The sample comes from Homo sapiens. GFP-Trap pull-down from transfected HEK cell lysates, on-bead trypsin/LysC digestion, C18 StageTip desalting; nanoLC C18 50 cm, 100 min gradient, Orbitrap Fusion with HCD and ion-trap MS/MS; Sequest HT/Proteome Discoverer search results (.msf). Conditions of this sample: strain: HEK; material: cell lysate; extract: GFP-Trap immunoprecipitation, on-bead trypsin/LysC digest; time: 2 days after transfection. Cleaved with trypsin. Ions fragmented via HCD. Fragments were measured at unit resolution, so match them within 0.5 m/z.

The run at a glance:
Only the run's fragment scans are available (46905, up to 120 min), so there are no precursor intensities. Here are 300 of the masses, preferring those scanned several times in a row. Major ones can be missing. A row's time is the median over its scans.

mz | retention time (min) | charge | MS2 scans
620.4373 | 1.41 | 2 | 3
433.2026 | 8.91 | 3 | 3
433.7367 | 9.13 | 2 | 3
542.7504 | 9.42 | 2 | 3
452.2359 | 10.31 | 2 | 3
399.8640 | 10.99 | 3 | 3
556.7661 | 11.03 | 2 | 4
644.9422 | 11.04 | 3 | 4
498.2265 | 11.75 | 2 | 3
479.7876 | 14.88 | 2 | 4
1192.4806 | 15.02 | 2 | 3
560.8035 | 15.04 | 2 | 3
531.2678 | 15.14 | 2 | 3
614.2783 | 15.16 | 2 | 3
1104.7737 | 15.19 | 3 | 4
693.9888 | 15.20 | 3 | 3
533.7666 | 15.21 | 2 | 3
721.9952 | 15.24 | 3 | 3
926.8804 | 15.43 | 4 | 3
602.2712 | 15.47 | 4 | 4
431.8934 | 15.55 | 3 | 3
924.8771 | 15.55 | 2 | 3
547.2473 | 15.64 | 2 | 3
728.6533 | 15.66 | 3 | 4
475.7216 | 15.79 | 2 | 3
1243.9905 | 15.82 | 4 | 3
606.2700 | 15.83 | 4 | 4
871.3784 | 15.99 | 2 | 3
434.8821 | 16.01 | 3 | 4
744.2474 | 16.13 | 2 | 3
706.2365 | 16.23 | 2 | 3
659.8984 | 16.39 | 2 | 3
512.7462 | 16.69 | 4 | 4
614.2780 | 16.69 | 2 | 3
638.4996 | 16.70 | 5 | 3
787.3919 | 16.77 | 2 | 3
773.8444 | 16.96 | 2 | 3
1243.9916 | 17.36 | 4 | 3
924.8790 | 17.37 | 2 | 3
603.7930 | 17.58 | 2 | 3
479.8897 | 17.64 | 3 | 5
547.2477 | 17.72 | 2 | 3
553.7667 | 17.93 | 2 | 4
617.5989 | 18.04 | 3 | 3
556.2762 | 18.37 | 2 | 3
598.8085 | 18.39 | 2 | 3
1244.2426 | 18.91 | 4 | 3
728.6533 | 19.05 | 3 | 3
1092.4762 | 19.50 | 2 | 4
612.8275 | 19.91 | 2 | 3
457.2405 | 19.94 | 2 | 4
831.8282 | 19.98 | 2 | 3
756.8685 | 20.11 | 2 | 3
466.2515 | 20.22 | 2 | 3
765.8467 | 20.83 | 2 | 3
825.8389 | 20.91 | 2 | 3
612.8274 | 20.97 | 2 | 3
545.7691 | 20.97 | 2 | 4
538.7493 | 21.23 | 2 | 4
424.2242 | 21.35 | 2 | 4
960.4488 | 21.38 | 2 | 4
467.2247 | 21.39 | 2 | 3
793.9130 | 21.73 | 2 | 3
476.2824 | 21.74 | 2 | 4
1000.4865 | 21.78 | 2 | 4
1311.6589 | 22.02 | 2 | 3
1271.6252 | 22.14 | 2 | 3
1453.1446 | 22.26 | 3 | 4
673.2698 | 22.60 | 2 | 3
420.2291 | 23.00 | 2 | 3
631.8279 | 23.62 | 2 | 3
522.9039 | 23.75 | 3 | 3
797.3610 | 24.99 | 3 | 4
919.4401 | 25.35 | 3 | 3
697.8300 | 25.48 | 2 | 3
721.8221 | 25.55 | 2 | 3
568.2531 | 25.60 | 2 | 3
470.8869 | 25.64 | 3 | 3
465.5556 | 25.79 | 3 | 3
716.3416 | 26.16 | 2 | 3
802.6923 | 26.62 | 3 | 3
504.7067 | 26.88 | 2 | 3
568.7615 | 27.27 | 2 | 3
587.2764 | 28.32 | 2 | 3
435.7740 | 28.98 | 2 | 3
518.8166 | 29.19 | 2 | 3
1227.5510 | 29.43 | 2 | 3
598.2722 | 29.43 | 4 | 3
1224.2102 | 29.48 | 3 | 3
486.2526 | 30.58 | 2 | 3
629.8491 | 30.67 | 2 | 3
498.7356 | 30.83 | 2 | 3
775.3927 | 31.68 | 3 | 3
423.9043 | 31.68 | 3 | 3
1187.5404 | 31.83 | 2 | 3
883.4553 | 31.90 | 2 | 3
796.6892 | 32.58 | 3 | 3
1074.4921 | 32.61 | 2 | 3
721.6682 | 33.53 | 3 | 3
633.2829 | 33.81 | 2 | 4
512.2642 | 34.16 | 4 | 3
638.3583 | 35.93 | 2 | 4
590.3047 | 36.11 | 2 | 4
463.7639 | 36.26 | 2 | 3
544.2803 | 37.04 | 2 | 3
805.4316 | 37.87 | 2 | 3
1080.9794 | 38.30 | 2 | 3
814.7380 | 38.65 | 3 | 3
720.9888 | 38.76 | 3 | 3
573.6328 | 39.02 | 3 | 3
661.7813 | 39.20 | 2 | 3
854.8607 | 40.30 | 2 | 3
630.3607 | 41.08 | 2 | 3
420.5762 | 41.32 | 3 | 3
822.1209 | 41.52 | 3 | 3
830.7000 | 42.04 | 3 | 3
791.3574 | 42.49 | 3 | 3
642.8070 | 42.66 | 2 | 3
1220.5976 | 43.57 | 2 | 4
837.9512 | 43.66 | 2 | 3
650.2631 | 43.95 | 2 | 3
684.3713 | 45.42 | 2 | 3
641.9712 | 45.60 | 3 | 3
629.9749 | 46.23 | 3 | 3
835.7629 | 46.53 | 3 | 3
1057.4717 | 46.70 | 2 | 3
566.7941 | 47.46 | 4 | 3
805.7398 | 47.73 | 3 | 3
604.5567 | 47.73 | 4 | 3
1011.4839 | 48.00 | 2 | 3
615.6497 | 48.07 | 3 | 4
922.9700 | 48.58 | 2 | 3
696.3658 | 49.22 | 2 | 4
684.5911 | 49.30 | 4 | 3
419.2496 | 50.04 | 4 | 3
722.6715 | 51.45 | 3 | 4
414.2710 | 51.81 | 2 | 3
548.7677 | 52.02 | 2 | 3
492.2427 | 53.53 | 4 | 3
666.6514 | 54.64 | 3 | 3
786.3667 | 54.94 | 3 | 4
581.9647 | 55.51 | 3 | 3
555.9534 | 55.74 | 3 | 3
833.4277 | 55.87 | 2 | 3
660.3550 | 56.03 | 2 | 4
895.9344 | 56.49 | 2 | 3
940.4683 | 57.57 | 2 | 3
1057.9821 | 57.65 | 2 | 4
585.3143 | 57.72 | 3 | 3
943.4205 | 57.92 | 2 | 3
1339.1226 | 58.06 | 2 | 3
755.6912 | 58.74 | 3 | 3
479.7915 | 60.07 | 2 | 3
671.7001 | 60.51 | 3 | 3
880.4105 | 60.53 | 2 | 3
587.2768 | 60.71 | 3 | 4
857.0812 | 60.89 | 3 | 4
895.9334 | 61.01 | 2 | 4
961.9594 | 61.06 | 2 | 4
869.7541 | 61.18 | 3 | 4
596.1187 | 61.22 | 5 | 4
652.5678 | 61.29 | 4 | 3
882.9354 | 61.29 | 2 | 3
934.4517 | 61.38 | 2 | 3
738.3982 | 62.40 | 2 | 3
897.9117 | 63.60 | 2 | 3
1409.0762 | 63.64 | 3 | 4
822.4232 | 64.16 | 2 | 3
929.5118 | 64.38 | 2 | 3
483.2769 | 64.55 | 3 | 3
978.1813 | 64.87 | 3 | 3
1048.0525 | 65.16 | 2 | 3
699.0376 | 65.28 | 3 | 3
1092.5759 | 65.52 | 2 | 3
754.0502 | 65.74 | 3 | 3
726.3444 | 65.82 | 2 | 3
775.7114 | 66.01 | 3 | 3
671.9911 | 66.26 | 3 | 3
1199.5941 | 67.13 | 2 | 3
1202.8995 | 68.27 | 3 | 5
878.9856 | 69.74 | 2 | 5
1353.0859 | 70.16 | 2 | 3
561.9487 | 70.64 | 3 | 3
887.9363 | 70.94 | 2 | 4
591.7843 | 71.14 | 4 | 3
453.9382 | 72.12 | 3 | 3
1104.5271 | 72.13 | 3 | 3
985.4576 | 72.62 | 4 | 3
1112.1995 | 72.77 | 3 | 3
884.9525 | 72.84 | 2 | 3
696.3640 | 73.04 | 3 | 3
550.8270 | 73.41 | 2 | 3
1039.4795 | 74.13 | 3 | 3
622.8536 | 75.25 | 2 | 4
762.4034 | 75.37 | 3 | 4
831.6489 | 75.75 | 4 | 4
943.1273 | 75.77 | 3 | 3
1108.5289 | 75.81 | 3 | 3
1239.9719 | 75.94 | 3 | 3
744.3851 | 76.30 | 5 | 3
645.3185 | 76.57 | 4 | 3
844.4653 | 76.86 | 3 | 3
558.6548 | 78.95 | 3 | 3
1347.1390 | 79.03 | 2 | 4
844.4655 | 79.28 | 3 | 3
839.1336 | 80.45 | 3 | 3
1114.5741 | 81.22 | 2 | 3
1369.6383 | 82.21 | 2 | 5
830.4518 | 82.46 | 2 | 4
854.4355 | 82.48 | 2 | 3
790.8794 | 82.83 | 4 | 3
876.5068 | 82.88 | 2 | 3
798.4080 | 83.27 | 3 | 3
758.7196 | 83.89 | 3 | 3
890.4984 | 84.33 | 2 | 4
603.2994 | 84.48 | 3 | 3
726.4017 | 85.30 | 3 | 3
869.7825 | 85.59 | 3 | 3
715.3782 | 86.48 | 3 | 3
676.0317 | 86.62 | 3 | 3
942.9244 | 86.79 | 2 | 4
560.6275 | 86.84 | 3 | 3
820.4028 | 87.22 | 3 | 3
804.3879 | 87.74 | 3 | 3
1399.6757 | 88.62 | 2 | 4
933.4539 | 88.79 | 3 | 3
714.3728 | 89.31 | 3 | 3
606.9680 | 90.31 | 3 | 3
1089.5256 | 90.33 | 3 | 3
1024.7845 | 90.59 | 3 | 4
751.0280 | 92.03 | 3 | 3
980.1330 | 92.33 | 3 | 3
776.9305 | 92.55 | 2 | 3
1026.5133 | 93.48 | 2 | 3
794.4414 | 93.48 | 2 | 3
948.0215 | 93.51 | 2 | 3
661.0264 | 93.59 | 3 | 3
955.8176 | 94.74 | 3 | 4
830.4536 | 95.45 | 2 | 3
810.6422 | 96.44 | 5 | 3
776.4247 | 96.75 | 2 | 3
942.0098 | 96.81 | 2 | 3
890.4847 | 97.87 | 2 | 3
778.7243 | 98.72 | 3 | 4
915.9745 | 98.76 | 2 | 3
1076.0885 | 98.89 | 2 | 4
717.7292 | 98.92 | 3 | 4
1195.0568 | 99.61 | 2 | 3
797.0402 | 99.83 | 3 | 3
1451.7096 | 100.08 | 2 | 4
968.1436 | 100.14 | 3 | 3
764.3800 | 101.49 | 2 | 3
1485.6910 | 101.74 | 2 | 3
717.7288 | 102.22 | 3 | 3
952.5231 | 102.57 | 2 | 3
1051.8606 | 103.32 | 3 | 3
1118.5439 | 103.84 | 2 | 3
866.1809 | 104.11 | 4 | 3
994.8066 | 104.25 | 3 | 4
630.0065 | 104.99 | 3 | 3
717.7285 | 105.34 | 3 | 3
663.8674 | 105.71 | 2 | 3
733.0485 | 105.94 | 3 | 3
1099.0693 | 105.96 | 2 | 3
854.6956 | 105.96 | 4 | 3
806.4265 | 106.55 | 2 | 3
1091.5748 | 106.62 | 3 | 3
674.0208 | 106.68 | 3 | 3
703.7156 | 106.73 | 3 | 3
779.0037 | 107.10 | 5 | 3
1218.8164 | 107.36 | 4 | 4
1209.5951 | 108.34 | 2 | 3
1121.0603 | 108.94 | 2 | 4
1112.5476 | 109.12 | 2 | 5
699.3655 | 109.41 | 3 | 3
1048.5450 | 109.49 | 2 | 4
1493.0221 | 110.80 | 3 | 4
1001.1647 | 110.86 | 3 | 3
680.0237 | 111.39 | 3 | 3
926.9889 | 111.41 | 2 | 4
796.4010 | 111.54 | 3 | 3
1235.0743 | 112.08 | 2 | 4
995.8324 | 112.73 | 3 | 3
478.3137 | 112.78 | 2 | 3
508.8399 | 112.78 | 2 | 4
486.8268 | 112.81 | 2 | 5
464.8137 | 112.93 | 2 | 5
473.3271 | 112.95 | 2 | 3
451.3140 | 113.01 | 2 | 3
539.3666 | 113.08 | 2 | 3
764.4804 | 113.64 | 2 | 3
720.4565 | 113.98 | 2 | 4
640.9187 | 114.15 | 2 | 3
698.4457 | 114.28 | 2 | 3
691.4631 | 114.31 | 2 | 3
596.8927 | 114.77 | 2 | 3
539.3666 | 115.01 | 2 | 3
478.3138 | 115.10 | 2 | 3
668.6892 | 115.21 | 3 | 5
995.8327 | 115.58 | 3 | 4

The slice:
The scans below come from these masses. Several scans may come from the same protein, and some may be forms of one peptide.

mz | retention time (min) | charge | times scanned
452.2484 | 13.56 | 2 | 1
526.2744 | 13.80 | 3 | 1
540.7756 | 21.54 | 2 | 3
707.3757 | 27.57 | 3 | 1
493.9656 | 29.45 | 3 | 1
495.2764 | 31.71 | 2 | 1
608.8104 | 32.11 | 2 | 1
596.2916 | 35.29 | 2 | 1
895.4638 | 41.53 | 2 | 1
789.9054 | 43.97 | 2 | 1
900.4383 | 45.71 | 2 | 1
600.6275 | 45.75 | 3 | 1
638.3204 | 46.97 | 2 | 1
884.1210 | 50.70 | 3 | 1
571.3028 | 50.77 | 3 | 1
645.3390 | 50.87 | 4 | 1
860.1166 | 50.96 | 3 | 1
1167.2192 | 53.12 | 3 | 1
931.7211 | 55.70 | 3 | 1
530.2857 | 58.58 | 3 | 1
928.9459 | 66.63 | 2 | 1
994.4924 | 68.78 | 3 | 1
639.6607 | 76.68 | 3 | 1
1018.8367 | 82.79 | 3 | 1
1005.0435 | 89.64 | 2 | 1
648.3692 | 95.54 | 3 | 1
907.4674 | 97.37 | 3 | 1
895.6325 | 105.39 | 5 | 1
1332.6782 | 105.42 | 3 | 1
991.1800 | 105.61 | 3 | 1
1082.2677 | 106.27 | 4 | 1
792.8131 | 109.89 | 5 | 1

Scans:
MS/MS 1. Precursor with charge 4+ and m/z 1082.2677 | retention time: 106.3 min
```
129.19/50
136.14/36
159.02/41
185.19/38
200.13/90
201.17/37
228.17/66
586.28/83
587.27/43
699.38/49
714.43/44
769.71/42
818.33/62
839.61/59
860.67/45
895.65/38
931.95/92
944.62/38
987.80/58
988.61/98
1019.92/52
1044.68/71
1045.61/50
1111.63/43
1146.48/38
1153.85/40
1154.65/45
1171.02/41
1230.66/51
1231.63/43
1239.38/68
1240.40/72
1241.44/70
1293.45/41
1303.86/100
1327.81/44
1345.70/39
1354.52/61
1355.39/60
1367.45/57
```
Putative peptide: NLSDIRGPSTEATEFTEGN(deam)FAILALGGGYLHWGHFEMMR - 0.20; else NLSDIRGPSTEATEFTEGNFAILALGGGYLHWGHFEMMR(cit) - 0.10; else something unlisted - 0.70
The fragments leave the site open.
From: Large ribosomal subunit protein uL16m (MRPL16, Q9NX20), if the peptide is right
Fragment ions (first sequence): y9 = 1230.66; y14++ = 839.61; y18++ = 1044.68; y20++ = 1153.85; y20+++ = 769.71; y22++ = 1239.38; y24++ = 1354.52; b2 = 228.17; b6 = 699.38; b16++ = 860.67; a2 = 200.13; imm(Y) = 136.14; imm(W) = 159.02; y9 isotope = 1231.63

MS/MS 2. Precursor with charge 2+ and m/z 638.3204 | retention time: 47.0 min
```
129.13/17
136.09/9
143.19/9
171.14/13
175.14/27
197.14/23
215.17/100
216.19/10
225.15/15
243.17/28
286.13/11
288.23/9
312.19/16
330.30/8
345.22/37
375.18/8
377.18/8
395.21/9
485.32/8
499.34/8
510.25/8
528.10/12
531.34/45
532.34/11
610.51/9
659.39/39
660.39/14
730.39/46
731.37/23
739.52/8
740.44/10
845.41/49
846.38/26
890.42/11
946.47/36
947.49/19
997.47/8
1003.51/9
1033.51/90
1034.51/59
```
Putative peptide: ELSTDAQWGIR - 0.99
From: Kinetochore-associated protein 1 (KNTC1, P50748)
Fragment ions: y1 = 175.14; y2 = 288.23; y3 = 345.22; y4 = 531.34; y5 = 659.39; y6 = 730.39; y7 = 845.41; y8 = 946.47; y9 = 1033.51; b2 = 243.17; b2-H2O = 225.15; b3-H2O = 312.19; a2 = 215.17; b3 or y5++ = 330.30; y4 isotope = 532.34; y5 isotope = 660.39; y6 isotope = 731.37; y7 isotope = 846.38; y8 isotope = 947.49; y9 isotope = 1034.51

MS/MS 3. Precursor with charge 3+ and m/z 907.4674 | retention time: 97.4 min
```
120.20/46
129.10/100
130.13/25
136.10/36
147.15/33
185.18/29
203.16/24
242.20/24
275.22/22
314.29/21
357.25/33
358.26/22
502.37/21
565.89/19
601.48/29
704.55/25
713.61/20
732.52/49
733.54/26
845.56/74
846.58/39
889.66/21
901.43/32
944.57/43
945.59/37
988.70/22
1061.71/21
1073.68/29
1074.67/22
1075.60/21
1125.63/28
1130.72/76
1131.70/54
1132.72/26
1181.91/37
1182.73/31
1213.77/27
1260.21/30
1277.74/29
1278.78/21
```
Putative peptide: TTEQDLKEYFSTFGEVLMVQVKK - 0.99
From: TAR DNA-binding protein 43 (TARDBP, Q13148)
Fragment ions: y1 = 147.15; y2 = 275.22; y4 = 502.37; y5 = 601.48; y6 = 732.52; y7 = 845.56; y8 = 944.57; y9 = 1073.68; y10 = 1130.72; y10++ = 565.89; y11 = 1277.74; b2 = 203.16; y1-H2O = 129.10; y3-NH3 = 357.25; b2-H2O = 185.18; b12-H2O++ = 713.61; precursor-H2O+++ = 901.43; imm(F) = 120.20; imm(Y) = 136.10; y7 isotope = 846.58; y9 isotope = 1074.67; y10 isotope = 1131.70; y11 isotope = 1278.78

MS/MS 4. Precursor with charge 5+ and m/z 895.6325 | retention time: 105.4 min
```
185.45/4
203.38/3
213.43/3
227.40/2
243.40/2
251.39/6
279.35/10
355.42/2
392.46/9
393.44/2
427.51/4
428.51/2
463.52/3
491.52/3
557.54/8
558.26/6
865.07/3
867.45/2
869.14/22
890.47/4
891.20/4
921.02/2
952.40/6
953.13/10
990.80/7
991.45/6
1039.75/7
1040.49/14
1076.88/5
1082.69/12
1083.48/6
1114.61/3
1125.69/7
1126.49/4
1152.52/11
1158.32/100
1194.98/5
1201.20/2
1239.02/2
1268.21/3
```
Putative peptide: FMLVLASNQPEQFDWAINDRINEMVHFDLPGQEERER - 0.90
From: ATPase family AAA domain-containing protein 3A (ATAD3A, Q9NVI7)
Fragment ions: y9++ = 557.54; y22+++ = 890.47; y24+++ = 990.80; b2 = 279.35; b3 = 392.46; b4 = 491.52; a2 = 251.39; b3 isotope = 393.44

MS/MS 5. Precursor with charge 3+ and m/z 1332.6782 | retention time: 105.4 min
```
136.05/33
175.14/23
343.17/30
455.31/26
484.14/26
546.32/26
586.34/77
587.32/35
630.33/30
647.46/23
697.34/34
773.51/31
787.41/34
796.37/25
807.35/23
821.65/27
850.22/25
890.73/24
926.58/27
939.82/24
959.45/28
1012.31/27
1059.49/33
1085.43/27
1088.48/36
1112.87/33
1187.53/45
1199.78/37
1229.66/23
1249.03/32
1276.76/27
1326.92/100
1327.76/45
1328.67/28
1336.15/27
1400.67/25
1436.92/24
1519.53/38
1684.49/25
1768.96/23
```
Putative peptide: EALDHMVEYVAQNTPVTWLVGPFAPGITEKAPEEKK with an M+1 precursor - 0.55; else EALDHMVEYVAQN(deam)TPVTWLVGPFAPGITEKAPEEKK - 0.20; else EALDHMVEYVAQ(deam)NTPVTWLVGPFAPGITEKAPEEKK - 0.10; else something unlisted - 0.15
From: Perilipin-3 (PLIN3, O60664)
Fragment ions (first sequence): y5 = 630.33; y9 = 1059.49; y11 = 1229.66; y15++ = 821.65; b6 = 697.34; b7 = 796.37; b9 = 1088.48; b10 = 1187.53; b28++ = 1519.53; y16++ or b15++ = 850.22; imm(Y) = 136.05

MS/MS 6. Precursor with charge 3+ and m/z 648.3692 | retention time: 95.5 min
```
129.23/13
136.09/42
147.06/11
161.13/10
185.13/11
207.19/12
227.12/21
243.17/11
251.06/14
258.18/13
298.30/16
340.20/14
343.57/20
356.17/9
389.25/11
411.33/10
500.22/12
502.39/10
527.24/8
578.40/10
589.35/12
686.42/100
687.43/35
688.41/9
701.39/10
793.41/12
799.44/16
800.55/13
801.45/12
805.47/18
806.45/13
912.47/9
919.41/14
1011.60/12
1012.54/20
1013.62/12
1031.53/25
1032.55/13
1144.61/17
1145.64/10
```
Putative peptide: MFDKVLAPELIPSILEK - 0.99
From: Kinetochore-associated protein 1 (KNTC1, P50748)
Fragment ions: y1 = 147.06; y3 = 389.25; y4 = 502.39; y5 = 589.35; y6 = 686.42; y7 = 799.44; y8 = 912.47; b7 = 805.47; b9 = 1031.53; b10 = 1144.61; y2-H2O = 258.18; a2 = 251.06; y6 isotope = 687.43; b9 isotope = 1032.55; b10 isotope = 1145.64

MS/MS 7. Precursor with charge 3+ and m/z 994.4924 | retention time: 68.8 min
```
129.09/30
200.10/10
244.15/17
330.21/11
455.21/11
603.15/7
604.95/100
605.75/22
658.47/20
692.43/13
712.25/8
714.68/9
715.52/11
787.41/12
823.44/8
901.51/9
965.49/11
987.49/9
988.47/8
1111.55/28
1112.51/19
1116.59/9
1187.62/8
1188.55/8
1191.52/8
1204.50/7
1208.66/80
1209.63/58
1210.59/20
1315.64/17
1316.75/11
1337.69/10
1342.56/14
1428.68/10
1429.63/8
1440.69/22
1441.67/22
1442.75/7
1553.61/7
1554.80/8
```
Putative peptide: FEKPENEIEAQLICEPPINGSSTPNPK - 0.90
From: Protein NEDD1 (NEDD1, Q8NHV4)
Fragment ions: y2 = 244.15; y4 = 455.21; y8 = 787.41; y9 = 901.51; y11 = 1111.55; y12 = 1208.66; y12++ = 604.95; y13 = 1337.69; y14 = 1440.69; y15 = 1553.61; b8 = 987.49; b9 = 1116.59; b10 = 1187.62; b11 = 1315.64; b11++ = 658.47; b12 = 1428.68; y1-H2O = 129.09; y12-NH3 = 1191.52; b22-H2O++ = 1204.50; y11 isotope = 1112.51; y12 isotope = 1209.63; b11 isotope = 1316.75; b12 isotope = 1429.63; y14 isotope = 1441.67; y15 isotope = 1554.80

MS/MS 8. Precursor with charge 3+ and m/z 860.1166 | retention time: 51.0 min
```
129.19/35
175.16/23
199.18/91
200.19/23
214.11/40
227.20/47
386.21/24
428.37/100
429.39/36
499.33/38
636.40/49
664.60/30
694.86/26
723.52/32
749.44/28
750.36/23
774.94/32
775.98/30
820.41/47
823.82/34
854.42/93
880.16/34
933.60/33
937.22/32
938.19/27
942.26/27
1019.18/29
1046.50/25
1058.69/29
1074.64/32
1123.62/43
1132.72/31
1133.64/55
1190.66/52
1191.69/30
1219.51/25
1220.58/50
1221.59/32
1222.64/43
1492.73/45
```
Putative peptide: TTKDNHSPEIQHGSLLALGFTVGR - 0.90
From: Proteasome adapter and scaffold protein ECM29 (ECPAS, Q5VYK3)
Fragment ions: y1 = 175.16; y6 = 636.40; y7 = 749.44; y8 = 820.41; y9 = 933.60; y10 = 1046.50; y11 = 1133.64; y12 = 1190.66; y13++ = 664.60; b10 = 1123.62; b12++ = 694.86; b13++ = 723.52; b15++ = 823.82; b16++ = 880.16; y2-H2O = 214.11; precursor-H2O+++ = 854.42; y12 isotope = 1191.69

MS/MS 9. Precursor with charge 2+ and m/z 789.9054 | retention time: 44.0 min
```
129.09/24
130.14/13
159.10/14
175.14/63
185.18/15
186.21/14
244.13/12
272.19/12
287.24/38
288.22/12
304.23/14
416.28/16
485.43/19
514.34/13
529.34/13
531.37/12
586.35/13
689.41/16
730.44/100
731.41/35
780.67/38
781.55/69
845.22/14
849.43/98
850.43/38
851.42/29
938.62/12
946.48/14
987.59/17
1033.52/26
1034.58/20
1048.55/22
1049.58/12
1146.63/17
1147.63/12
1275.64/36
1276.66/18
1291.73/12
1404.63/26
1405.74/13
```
Relative to scan 2, this peptide measures about 303.17 Da heavier. Shared peaks include scan 2's y1, y2, y4, y6, y8 and y9.
Putative peptide: FRELSTDAQWGIR - 0.99
From: Kinetochore-associated protein 1 (KNTC1, P50748)
Fragment ions: y1 = 175.14; y2 = 288.22; y4 = 531.37; y6 = 730.44; y8 = 946.48; y9 = 1033.52; y10 = 1146.63; y11 = 1275.64; b2 = 304.23; b7 = 849.43; b9 = 1048.55; b11 = 1291.73; b12 = 1404.63; y4-NH3 = 514.34; b2-NH3 = 287.24; b3-NH3 = 416.28; b4-NH3 = 529.34; precursor-H2O++ = 780.67; imm(W) = 159.10; y6 isotope = 731.41; b7 isotope = 850.43; y9 isotope = 1034.58; b9 isotope = 1049.58; y10 isotope = 1147.63; y11 isotope = 1276.66; b12 isotope = 1405.74

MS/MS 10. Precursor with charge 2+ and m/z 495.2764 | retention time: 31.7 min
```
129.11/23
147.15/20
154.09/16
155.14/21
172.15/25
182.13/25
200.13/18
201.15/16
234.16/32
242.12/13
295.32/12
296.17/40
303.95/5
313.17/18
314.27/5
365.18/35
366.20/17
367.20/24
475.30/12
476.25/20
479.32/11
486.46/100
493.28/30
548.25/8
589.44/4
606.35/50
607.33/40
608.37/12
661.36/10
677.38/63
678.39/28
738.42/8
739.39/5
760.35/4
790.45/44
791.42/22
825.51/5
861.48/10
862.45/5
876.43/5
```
Putative peptide: QALALQMSK - 0.99
From: Kinetochore-associated protein 1 (KNTC1, P50748)
Fragment ions: y1 = 147.15; y2 = 234.16; y3 = 365.18; y4 = 493.28; y5 = 606.35; y5++ = 303.95; y6 = 677.38; y7 = 790.45; y8 = 861.48; b2 = 200.13; b3 = 313.17; y1-H2O = 129.11; y4-H2O = 475.30; y4-NH3 = 476.25; y5-NH3 = 589.44; b2-H2O = 182.13; b3-NH3 = 296.17; b4-NH3 = 367.20; b5-H2O = 479.32; b7-H2O = 738.42; b8-H2O = 825.51; a2 = 172.15; precursor-H2O++ = 486.46; y6 isotope = 678.39; y7 isotope = 791.42; y8 isotope = 862.45

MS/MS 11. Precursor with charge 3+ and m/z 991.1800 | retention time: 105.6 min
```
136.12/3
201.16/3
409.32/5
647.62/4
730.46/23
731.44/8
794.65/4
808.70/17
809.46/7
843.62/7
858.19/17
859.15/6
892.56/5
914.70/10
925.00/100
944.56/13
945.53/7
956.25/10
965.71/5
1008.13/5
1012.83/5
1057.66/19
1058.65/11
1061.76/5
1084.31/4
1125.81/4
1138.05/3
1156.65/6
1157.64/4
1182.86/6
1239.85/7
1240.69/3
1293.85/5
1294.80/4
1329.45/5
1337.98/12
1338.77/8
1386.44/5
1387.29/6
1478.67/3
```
Putative peptide: ISPPVDLEYQYMLEHVITLPSAAQTR - 0.90
From: Kinetochore-associated protein 1 (KNTC1, P50748)
Fragment ions: y7 = 730.46; y8 = 843.62; y9 = 944.56; y10 = 1057.66; y11 = 1156.65; y12 = 1293.85; y19++ = 1125.81; y21++ = 1239.85; y23++ = 1337.98; y24++ = 1386.44; b2 = 201.16; imm(Y) = 136.12; y7 isotope = 731.44; y9 isotope = 945.53; y10 isotope = 1058.65; y11 isotope = 1157.64; y12 isotope = 1294.80

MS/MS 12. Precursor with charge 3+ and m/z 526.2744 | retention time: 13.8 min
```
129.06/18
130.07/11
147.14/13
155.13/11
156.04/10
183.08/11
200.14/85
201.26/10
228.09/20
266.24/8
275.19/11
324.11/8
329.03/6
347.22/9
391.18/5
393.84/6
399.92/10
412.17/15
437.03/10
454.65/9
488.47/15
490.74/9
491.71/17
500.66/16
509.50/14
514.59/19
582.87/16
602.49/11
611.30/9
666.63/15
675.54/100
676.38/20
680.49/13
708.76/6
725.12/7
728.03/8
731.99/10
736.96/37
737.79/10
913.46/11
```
Putative peptide: NLGEHIDEEKHKK - 0.99
From: 2-5A-dependent ribonuclease (RNASEL, Q05823)
Fragment ions: y1 = 147.14; y2 = 275.19; y3 = 412.17; y6++ = 399.92; y7 = 913.46; y11++ = 675.54; y12++ = 731.99; y12+++ = 488.47; b2 = 228.09; b8++ = 454.65; y1-H2O = 129.06; a2 = 200.14

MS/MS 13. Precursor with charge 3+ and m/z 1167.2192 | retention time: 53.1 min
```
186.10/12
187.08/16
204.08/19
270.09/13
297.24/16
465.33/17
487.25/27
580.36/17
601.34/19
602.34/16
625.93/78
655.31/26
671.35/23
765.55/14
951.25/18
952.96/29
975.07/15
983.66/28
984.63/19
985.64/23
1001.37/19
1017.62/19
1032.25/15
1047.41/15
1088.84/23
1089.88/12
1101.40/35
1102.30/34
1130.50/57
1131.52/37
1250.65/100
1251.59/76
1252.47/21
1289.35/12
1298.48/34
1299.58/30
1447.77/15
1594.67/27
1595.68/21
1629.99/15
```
Putative peptide: DRAEEPMATEPAPAGAPGDLGSQPPAAKDPSPSVQG with an M+1 precursor - 0.90
From: Clustered mitochondria protein homolog (CLUH, O75153)
Fragment ions: y2 = 204.08; y5 = 487.25; y7 = 671.35; y10 = 985.64; y13 = 1250.65; y13++ = 625.93; y20++ = 952.96; y24++ = 1101.40; b5 = 601.34; b9 = 1001.37; b10 = 1130.50; b12 = 1298.48; b16 = 1594.67; b21++ = 1017.62; y2-H2O = 186.10; y2-NH3 = 187.08; y15-H2O = 1447.77; b10 isotope = 1131.52; y13 isotope = 1251.59; b12 isotope = 1299.58; b16 isotope = 1595.68

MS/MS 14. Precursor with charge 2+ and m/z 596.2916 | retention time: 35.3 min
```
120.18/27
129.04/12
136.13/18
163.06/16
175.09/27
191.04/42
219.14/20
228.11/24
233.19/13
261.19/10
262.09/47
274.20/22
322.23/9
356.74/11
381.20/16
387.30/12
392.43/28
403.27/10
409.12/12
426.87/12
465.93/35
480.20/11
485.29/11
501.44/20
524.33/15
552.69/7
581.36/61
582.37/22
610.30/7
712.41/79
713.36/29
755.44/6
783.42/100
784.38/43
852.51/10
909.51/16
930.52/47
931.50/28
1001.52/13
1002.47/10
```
Putative peptide: SCAFAMGHLVR - 0.90
From: Proteasome adapter and scaffold protein ECM29 (ECPAS, Q5VYK3)
Fragment ions: y1 = 175.09; y2 = 274.20; y3 = 387.30; y4 = 524.33; y5 = 581.36; y6 = 712.41; y6++ = 356.74; y7 = 783.42; y7++ = 392.43; y8 = 930.52; y8++ = 465.93; y9 = 1001.52; y9++ = 501.44; y10++ = 552.69; b2 = 191.04; b3 = 262.09; b4 = 409.12; b5 = 480.20; b8++ = 403.27; a2 = 163.06; a4 = 381.20; imm(F) = 120.18; y5 isotope = 582.37; y6 isotope = 713.36; y7 isotope = 784.38; y8 isotope = 931.50; y9 isotope = 1002.47

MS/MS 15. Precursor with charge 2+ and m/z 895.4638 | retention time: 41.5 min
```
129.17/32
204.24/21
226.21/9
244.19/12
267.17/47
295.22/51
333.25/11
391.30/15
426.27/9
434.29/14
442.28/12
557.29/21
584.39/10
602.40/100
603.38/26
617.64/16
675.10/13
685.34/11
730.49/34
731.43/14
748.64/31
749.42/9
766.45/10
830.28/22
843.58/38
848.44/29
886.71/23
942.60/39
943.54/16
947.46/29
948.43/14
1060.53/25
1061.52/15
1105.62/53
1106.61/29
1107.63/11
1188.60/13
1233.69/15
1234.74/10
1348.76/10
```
Putative peptide: MYFDKYVLKPATEGK - 0.99
From: ATPase family AAA domain-containing protein 3A (ATAD3A, Q9NVI7)
Fragment ions: y2 = 204.24; y3 = 333.25; y4 = 434.29; y6 = 602.40; y7 = 730.49; y8 = 843.58; y9 = 942.60; y10 = 1105.62; y11 = 1233.69; y11++ = 617.64; y12 = 1348.76; y12++ = 675.10; y13++ = 748.64; b2 = 295.22; b3 = 442.28; b4 = 557.29; b5 = 685.34; b6 = 848.44; b7 = 947.46; b8 = 1060.53; b9 = 1188.60; y1-H2O = 129.17; y6-H2O = 584.39; a2 = 267.17; y14++ or b6-H2O = 830.28; precursor-H2O++ = 886.71; y6 isotope = 603.38; y7 isotope = 731.43; y9 isotope = 943.54; b7 isotope = 948.43; b8 isotope = 1061.52; y10 isotope = 1106.61; y11 isotope = 1234.74

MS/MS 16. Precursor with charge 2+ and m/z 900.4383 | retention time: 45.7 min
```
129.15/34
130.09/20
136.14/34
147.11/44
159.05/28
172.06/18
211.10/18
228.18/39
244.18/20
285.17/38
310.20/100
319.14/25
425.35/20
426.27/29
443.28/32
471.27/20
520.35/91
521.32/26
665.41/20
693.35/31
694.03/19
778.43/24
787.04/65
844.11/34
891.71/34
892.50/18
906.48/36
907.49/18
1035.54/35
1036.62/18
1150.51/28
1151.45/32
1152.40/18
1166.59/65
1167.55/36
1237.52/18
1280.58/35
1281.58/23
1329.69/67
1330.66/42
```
Putative peptide: LNGWYMEKEEPIYK - 0.99
From: Proteasome adapter and scaffold protein ECM29 (ECPAS, Q5VYK3)
Fragment ions: y1 = 147.11; y2 = 310.20; y4 = 520.35; y6 = 778.43; y7 = 906.48; y8 = 1035.54; y9 = 1166.59; y10 = 1329.69; y10++ = 665.41; y12++ = 787.04; y13++ = 844.11; b2 = 228.18; b3 = 285.17; b4 = 471.27; b9 = 1151.45; b10 = 1280.58; y1-H2O = 129.15; b2-NH3 = 211.10; a4 = 443.28; precursor-H2O++ = 891.71; imm(Y) = 136.14; imm(W) = 159.05; y4 isotope = 521.32; y7 isotope = 907.49; y8 isotope = 1036.62; b9 isotope = 1152.40; y9 isotope = 1167.55; b10 isotope = 1281.58; y10 isotope = 1330.66

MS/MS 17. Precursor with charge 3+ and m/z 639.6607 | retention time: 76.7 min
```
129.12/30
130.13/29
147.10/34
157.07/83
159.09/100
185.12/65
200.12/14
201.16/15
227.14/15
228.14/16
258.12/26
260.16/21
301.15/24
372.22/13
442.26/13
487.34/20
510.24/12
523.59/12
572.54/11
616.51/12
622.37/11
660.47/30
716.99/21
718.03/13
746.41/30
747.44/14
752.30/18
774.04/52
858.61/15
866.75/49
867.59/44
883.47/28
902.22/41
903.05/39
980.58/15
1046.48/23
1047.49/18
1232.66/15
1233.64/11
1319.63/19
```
Putative peptide: IAWNLSWYHGSDNLLK - 0.99
From: Rotatin (RTTN, Q86VV8)
Fragment ions: y1 = 147.10; y2 = 260.16; y4 = 487.34; y7 = 746.41; y8 = 883.47; y8++ = 442.26; y9 = 1046.48; y9++ = 523.59; y10 = 1232.66; y11 = 1319.63; y11++ = 660.47; y12++ = 716.99; y13++ = 774.04; y14++ = 866.75; y15++ = 902.22; b2 = 185.12; y1-H2O = 129.12; a2 = 157.07; imm(W) = 159.09; y7 isotope = 747.44; y9 isotope = 1047.49; y10 isotope = 1233.64

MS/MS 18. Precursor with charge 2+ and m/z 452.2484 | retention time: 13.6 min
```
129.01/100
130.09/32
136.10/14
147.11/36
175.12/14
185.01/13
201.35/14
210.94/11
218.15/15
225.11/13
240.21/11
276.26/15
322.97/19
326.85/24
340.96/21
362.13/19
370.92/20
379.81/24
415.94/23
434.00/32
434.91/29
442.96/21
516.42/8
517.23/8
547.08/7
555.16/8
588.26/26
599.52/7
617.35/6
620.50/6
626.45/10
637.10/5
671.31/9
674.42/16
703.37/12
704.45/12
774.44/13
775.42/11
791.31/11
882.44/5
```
Putative peptide: QASTLIDR - 0.90
Fragment ions: y1 = 175.12; y4 = 516.42; y5 = 617.35; y6 = 704.45; y5-H2O = 599.52

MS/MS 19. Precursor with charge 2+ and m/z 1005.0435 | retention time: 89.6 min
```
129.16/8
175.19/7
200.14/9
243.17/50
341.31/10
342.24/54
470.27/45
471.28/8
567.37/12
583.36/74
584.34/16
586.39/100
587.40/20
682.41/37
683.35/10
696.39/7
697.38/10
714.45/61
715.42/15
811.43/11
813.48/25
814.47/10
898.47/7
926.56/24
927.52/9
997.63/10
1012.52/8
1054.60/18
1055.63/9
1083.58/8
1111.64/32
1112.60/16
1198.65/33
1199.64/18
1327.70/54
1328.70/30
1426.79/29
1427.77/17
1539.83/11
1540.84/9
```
Putative peptide: QVKLVNIRNDDIADGNPK - 0.40; else QIGRSGDPVFHIRLEER - 0.15; else something unlisted - 0.45
The evidence is split between these peptides.
From: Plectin (PLEC, Q15149), if the peptide is right
Fragment ions (first sequence): y7 = 714.45; y12 = 1327.70; b6 = 682.41; y1-H2O = 129.16; y3-NH3 = 341.31; y6-H2O = 583.36; y7-H2O = 696.39; y7-NH3 = 697.38; y8-H2O = 811.43; y9-H2O = 926.56; a2 = 200.14; b6 isotope = 683.35; y7 isotope = 715.42; y9-H2O isotope = 927.52; y12 isotope = 1328.70

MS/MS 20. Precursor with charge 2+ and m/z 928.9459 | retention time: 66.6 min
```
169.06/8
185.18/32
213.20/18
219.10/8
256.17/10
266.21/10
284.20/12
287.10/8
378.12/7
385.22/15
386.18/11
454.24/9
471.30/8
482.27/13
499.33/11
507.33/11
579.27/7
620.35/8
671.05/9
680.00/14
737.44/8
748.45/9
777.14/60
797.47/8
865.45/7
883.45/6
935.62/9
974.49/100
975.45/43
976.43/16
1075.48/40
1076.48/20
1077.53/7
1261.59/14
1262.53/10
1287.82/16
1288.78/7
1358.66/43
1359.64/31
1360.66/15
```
Putative peptide: VIGDNPWTPEQLEQCK - 0.90
From: Proteasome adapter and scaffold protein ECM29 (ECPAS, Q5VYK3)
Fragment ions: y3 = 378.12; y4 = 507.33; y5 = 620.35; y6 = 748.45; y8 = 974.49; y9 = 1075.48; y10 = 1261.59; y11 = 1358.66; y11++ = 680.00; b2 = 213.20; b4 = 385.22; b5 = 499.33; b8 = 883.45; y11-H2O++ = 671.05; b5-NH3 = 482.27; b6-NH3 = 579.27; b8-H2O = 865.45; a2 = 185.18; a5 = 471.30; y8 isotope = 975.45; y9 isotope = 1076.48; y10 isotope = 1262.53; y11 isotope = 1359.64

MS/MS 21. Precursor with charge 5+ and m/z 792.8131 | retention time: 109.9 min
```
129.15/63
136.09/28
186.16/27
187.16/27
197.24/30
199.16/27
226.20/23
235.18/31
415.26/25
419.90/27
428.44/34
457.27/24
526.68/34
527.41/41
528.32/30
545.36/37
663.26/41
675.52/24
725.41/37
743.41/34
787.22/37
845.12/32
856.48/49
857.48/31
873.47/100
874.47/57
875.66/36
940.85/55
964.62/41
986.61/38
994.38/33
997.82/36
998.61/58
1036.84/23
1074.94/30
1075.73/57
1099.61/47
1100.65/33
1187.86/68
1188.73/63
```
Putative peptide: QCELAPTLLTAMEGKPQPQQDSLMHLLIPTLFHMK - 0.90
From: Proteasome adapter and scaffold protein ECM29 (ECPAS, Q5VYK3)
Fragment ions: y3 = 415.26; y7 = 873.47; y8 = 986.61; y9 = 1099.61; y20++ = 1187.86; y24+++ = 940.85; b5 = 545.36; b7 = 743.41; b8 = 856.48; y1-H2O = 129.15; b4-NH3 = 457.27; b7-H2O = 725.41; y5 or y11++ = 675.52; b8 isotope = 857.48; y7 isotope = 874.47; y9 isotope = 1100.65

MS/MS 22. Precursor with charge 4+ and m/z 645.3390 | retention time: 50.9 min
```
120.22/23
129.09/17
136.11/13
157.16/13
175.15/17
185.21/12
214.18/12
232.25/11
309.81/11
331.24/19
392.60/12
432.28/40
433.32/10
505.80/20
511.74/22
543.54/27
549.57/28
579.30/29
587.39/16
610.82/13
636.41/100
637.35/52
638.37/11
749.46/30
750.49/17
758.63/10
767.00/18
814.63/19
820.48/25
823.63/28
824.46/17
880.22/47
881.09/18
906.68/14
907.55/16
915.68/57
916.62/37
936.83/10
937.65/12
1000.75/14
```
The same neutral mass as scan 8, in a different charge state and at about the same time. Shared peaks include scan 8's b15++, b16++, y1, y6, y7 and y8.
Putative peptide: TTKDNHSPEIQHGSLLALGFTVGR - 0.99
From: Proteasome adapter and scaffold protein ECM29 (ECPAS, Q5VYK3)
Fragment ions: y1 = 175.15; y2 = 232.25; y4 = 432.28; y5 = 579.30; y6 = 636.41; y7 = 749.46; y8 = 820.48; b9++ = 505.80; b14++ = 767.00; b14+++ = 511.74; b15++ = 823.63; b15+++ = 549.57; b16++ = 880.22; b17++ = 915.68; b17+++ = 610.82; b19++ = 1000.75; y2-H2O = 214.18; b2-H2O = 185.21; b15-H2O++ = 814.63; b17-H2O++ = 906.68; y3 or b3 = 331.24; imm(F) = 120.22; y4 isotope = 433.32; y6 isotope = 637.35; y7 isotope = 750.49

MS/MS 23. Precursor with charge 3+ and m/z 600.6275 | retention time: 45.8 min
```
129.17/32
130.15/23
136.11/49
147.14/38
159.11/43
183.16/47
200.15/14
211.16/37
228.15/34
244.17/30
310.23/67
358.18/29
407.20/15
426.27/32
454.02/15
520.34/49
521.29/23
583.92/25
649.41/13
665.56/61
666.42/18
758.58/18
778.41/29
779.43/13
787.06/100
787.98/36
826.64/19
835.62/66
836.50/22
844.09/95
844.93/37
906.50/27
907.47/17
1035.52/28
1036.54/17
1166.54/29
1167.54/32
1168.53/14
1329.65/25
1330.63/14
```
Same neutral mass as scan 16, at another charge and at about the same time. The peaks in common include scan 16's y6, y7, y8, y9, y10, y10++, y12++ and y13++.
Putative peptide: LNGWYMEKEEPIYK - 0.99
From: Proteasome adapter and scaffold protein ECM29 (ECPAS, Q5VYK3)
Fragment ions: y1 = 147.14; y2 = 310.23; y4 = 520.34; y5 = 649.41; y6 = 778.41; y7 = 906.50; y7++ = 454.02; y8 = 1035.52; y9 = 1166.54; y9++ = 583.92; y10 = 1329.65; y10++ = 665.56; y11++ = 758.58; y12++ = 787.06; y13++ = 844.09; b2 = 228.15; y1-H2O = 129.17; b2-NH3 = 211.16; a2 = 200.15; imm(Y) = 136.11; imm(W) = 159.11; y4 isotope = 521.29; y6 isotope = 779.43; y7 isotope = 907.47; y8 isotope = 1036.54; y10 isotope = 1330.63

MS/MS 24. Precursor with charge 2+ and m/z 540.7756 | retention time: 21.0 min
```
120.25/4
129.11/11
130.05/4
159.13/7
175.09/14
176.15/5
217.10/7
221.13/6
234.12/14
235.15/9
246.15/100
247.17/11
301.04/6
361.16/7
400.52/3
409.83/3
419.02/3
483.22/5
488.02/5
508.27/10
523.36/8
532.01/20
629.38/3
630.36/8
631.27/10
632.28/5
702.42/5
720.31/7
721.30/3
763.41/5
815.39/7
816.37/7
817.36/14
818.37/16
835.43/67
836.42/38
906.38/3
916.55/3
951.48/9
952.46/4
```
Putative peptide: QEPQPTPGAR - 0.45; else something unlisted - 0.55
From: Isoform 3 of Inactive dipeptidyl peptidase 10 (DPP10, Q8N608-3), if the peptide is right
Fragment ions: y1 = 175.09; y2 = 246.15; b8 = 835.43; b9 = 906.38; b8-H2O = 817.36; b8-NH3 = 818.37; precursor-H2O++ = 532.01; b8 isotope = 836.42

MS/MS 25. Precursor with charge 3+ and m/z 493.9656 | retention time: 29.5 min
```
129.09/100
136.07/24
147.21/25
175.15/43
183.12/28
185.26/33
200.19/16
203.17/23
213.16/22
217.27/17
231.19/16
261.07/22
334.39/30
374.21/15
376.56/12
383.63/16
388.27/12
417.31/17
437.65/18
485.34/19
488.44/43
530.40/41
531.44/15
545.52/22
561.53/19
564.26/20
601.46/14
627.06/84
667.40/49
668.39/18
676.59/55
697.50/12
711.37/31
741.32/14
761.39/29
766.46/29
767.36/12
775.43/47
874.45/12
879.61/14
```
Putative peptide: KVMELLVHLNKR - 0.99
From: Proteasome adapter and scaffold protein ECM29 (ECPAS, Q5VYK3)
Fragment ions: y1 = 175.15; y3 = 417.31; y4 = 530.40; y5 = 667.40; y5++ = 334.39; y6 = 766.46; y6++ = 383.63; y7 = 879.61; y9++ = 561.53; y10++ = 627.06; y11++ = 676.59; b5 = 601.46; a2 = 200.19; y4 isotope = 531.44; y5 isotope = 668.39; y6 isotope = 767.36

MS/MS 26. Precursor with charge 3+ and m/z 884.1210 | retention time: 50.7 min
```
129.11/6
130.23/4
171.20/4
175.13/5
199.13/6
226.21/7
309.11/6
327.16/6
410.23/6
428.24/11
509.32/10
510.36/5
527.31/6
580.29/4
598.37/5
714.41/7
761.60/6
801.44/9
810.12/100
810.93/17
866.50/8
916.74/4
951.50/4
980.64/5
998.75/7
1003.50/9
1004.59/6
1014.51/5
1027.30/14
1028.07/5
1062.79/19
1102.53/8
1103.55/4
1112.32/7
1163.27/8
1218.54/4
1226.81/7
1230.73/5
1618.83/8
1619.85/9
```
Putative peptide: TPQTVAGYTIPPGHQVCVSPTVNQR - 0.90
From: Lanosterol 14-alpha demethylase (CYP51A1, Q16850)
Fragment ions: y1 = 175.13; y6 = 714.41; y7 = 801.44; y9 = 1003.50; y10 = 1102.53; y11 = 1230.73; y14++ = 761.60; y15 = 1618.83; y15++ = 810.12; y16++ = 866.50; y18++ = 998.75; y19++ = 1027.30; y20++ = 1062.79; y21++ = 1112.32; b2 = 199.13; b3 = 327.16; b4 = 428.24; b5 = 527.31; b6 = 598.37; b4-H2O = 410.23; b5-H2O = 509.32; b6-H2O = 580.29; b10-H2O = 1014.51; a2 = 171.20; a16 = 1619.85; y10 isotope = 1103.55

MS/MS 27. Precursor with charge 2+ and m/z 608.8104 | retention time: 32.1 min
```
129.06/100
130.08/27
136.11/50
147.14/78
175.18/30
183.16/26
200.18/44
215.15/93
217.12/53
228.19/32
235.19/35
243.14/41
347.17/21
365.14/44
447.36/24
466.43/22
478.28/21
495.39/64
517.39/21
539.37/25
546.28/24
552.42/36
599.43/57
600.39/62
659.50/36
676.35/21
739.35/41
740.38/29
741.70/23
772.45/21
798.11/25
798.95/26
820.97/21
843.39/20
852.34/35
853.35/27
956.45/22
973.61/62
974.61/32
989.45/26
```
Putative peptide: LNHLCGADFVK - 0.90
From: Phosphoacetylglucosamine mutase (PGM3, O95394)
Fragment ions: y1 = 147.14; y7 = 739.35; y8 = 852.34; y9 = 989.45; y9++ = 495.39; y10++ = 552.42; b2 = 228.19; b3 = 365.14; b4 = 478.28; y1-H2O = 129.06; b3-H2O = 347.17; a2 = 200.18; precursor-H2O++ = 599.43

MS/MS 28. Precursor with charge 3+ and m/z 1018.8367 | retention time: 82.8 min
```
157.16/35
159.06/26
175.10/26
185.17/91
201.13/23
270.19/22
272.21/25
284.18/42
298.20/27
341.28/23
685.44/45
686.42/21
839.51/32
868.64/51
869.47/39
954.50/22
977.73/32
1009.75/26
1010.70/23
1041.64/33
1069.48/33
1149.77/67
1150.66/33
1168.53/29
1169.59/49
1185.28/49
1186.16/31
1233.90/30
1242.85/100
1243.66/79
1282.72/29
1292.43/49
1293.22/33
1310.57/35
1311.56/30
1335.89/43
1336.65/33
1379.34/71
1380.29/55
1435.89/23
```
Putative peptide: LALSSVDASEQTEWQQLVDDAKENLHK - 0.99
From: Kinetochore-associated protein 1 (KNTC1, P50748)
Fragment ions: y2 = 284.18; y7 = 839.51; y8 = 954.50; y9 = 1069.48; y10 = 1168.53; y16++ = 977.73; y17++ = 1041.64; y19++ = 1149.77; y20++ = 1185.28; y21++ = 1242.85; y22++ = 1292.43; y23++ = 1335.89; y24++ = 1379.34; y25++ = 1435.89; b2 = 185.17; b3 = 298.20; a2 = 157.16; a3 = 270.19; y21-H2O++ or y21-NH3++ = 1233.90; imm(W) = 159.06

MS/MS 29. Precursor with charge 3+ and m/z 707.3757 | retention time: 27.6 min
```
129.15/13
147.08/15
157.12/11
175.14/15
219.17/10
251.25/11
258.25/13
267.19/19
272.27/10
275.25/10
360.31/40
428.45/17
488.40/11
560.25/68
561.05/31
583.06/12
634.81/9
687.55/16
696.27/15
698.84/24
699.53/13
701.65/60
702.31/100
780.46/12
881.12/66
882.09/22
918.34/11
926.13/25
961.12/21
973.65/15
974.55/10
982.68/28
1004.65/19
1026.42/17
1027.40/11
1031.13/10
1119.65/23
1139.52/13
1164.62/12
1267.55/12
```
Putative peptide: RLPAFTLSHLESHRDGQR - 0.90
From: BOS complex subunit NCLN (NCLN, Q969V3)
Fragment ions: y1 = 175.14; y3 = 360.31; y7++ = 428.45; y16++ = 926.13; y17++ = 982.68; b15++ = 881.12; y1-H2O = 157.12; a1 = 129.15; b10-H2O++ or b10-NH3++ = 560.25; b17++ or y17-H2O++ = 973.65; precursor-H2O+++ = 701.65

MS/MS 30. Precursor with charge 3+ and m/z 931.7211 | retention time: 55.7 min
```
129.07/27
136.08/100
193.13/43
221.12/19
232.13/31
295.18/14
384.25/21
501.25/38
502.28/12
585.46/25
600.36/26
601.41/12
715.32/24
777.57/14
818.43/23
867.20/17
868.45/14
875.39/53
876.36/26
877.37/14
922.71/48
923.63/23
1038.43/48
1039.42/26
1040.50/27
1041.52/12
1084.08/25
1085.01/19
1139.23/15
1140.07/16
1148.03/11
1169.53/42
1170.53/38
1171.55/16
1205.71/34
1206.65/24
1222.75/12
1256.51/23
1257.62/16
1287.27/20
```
Putative peptide: GYYN[+0.9840]QSEAGSHTLQSMYGCDVGPDGR - 0.65; else GYYNQ[+0.9840]SEAGSHTLQSMYGCDVGPDGR - 0.20; else something unlisted - 0.15
The fragments leave the site open.
From: HLA class I histocompatibility antigen, B alpha chain (HLA-B, P01889)
Fragment ions (first sequence): y2 = 232.13; y5 = 501.25; y6 = 600.36; y7 = 715.32; y8 = 818.43; y9 = 875.39; y10 = 1038.43; y11 = 1169.53; y11++ = 585.46; y12 = 1256.51; y16++ = 868.45; y21++ = 1084.08; y22++ = 1148.03; y23++ = 1205.71; y24++ = 1287.27; b2 = 221.12; b3 = 384.25; y22-H2O++ = 1139.23; a2 = 193.13; imm(Y) = 136.08; y5 isotope = 502.28; y6 isotope = 601.41; y9 isotope = 876.36; y10 isotope = 1039.42; y11 isotope = 1170.53; y12 isotope = 1257.62

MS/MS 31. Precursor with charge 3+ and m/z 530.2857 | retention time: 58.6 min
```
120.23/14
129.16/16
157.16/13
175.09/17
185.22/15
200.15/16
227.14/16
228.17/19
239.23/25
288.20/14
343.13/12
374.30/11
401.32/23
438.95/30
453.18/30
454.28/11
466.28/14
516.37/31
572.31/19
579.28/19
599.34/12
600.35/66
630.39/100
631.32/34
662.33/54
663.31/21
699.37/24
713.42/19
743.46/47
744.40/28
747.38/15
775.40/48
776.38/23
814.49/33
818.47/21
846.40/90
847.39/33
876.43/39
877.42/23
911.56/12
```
Putative peptide: VRESSCLALNDLLR - 0.90
From: Proteasome adapter and scaffold protein ECM29 (ECPAS, Q5VYK3)
Fragment ions: y1 = 175.09; y2 = 288.20; y3 = 401.32; y4 = 516.37; y5 = 630.39; y6 = 743.46; y7 = 814.49; b6 = 662.33; b7 = 775.40; b8 = 846.40; y1-H2O = 157.16; b2-NH3 = 239.23; a2 = 228.17; y5 isotope = 631.32; b6 isotope = 663.31; y6 isotope = 744.40; b7 isotope = 776.38; b8 isotope = 847.39

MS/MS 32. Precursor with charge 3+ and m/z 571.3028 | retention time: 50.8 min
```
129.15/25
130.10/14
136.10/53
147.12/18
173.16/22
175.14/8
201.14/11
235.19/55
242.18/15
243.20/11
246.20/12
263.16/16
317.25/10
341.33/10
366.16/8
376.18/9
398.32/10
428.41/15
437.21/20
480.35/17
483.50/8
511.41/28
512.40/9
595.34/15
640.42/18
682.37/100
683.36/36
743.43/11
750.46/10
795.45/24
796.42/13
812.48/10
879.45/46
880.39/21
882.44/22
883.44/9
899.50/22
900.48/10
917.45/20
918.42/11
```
Putative peptide: KVIGIECSSISDYAVK - 0.90
From: Protein arginine N-methyltransferase 1 (PRMT1, Q99873)
Fragment ions: y1 = 147.12; y2 = 246.20; y3 = 317.25; y4 = 480.35; y5 = 595.34; y6 = 682.37; y7 = 795.45; y8 = 882.44; b3 = 341.33; b4 = 398.32; b5 = 511.41; b6 = 640.42; b7 = 743.43; b9 = 917.45; y1-H2O = 129.15; b8-H2O = 812.48; b9-H2O = 899.50; imm(Y) = 136.10; b5 isotope = 512.40; y6 isotope = 683.36; y7 isotope = 796.42; y8 isotope = 883.44; b9-H2O isotope = 900.48; b9 isotope = 918.42

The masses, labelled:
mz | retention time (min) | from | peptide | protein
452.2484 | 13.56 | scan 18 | QASTLIDR | -
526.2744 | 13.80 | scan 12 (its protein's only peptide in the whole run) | NLGEHIDEEKHKK | RNASEL (rests on one peptide)
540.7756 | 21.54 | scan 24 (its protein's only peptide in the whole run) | QEPQPTPGAR (only a guess) | DPP10, if the peptide is right (rests on one peptide)
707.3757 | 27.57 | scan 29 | RLPAFTLSHLESHRDGQR | NCLN
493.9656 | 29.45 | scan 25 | KVMELLVHLNKR | ECPAS
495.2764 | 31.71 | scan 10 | QALALQMSK | KNTC1
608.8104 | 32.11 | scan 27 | LNHLCGADFVK | PGM3
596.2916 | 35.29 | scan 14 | SCAFAMGHLVR | ECPAS
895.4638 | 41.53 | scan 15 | MYFDKYVLKPATEGK | ATAD3A
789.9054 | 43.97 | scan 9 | FRELSTDAQWGIR | KNTC1
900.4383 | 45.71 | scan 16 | LNGWYMEKEEPIYK | ECPAS
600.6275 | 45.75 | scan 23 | LNGWYMEKEEPIYK | ECPAS
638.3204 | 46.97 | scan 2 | ELSTDAQWGIR | KNTC1
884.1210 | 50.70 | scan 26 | TPQTVAGYTIPPGHQVCVSPTVNQR | CYP51A1
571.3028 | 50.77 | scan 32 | KVIGIECSSISDYAVK | PRMT1
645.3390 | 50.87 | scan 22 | TTKDNHSPEIQHGSLLALGFTVGR | ECPAS
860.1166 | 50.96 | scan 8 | TTKDNHSPEIQHGSLLALGFTVGR | ECPAS
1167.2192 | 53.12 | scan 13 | DRAEEPMATEPAPAGAPGDLGSQPPAAKDPSPSVQG with an M+1 precursor | CLUH
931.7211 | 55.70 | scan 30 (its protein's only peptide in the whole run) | GYYN[+0.9840]QSEAGSHTLQSMYGCDVGPDGR (site uncertain) | HLA-B (rests on one peptide)
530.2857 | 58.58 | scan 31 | VRESSCLALNDLLR | ECPAS
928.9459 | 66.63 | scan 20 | VIGDNPWTPEQLEQCK | ECPAS
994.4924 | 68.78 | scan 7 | FEKPENEIEAQLICEPPINGSSTPNPK | NEDD1
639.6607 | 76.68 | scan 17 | IAWNLSWYHGSDNLLK | RTTN
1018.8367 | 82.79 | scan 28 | LALSSVDASEQTEWQQLVDDAKENLHK | KNTC1
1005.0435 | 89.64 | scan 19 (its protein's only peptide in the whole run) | QVKLVNIRNDDIADGNPK (only a guess) | PLEC, if the peptide is right (rests on one peptide)
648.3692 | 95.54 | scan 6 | MFDKVLAPELIPSILEK | KNTC1
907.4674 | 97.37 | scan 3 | TTEQDLKEYFSTFGEVLMVQVKK | TARDBP
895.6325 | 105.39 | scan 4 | FMLVLASNQPEQFDWAINDRINEMVHFDLPGQEERER | ATAD3A
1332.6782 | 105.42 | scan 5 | EALDHMVEYVAQNTPVTWLVGPFAPGITEKAPEEKK with an M+1 precursor (modification uncertain) | PLIN3
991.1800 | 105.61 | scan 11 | ISPPVDLEYQYMLEHVITLPSAAQTR | KNTC1
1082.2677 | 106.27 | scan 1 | NLSDIRGPSTEATEFTEGN(deam)FAILALGGGYLHWGHFEMMR (only a guess) | MRPL16, if the peptide is right
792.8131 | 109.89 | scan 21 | QCELAPTLLTAMEGKPQPQQDSLMHLLIPTLFHMK | ECPAS

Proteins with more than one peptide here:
- Scans 2, 6, 9, 10, 11 and 28: 6 peptides of Kinetochore-associated protein 1 (KNTC1, P50748). These scans cover residues 438-464, 723-739, 1055-1063, 1398-1410 and 1565-1590 of its 2209 residues.
- Scans 4 and 15: 2 peptides of ATPase family AAA domain-containing protein 3A (ATAD3A, Q9NVI7). These scans cover residues 447-483 and 487-501 of its 586 residues.
- Scans 8, 14, 16, 20, 21, 22, 23, 25 and 31: 7 peptides of Proteasome adapter and scaffold protein ECM29 (ECPAS, Q5VYK3). These scans cover residues 57-68, 115-149, 229-244, 739-762, 1178-1191, 1419-1429 and 1443-1456 of its 1845 residues.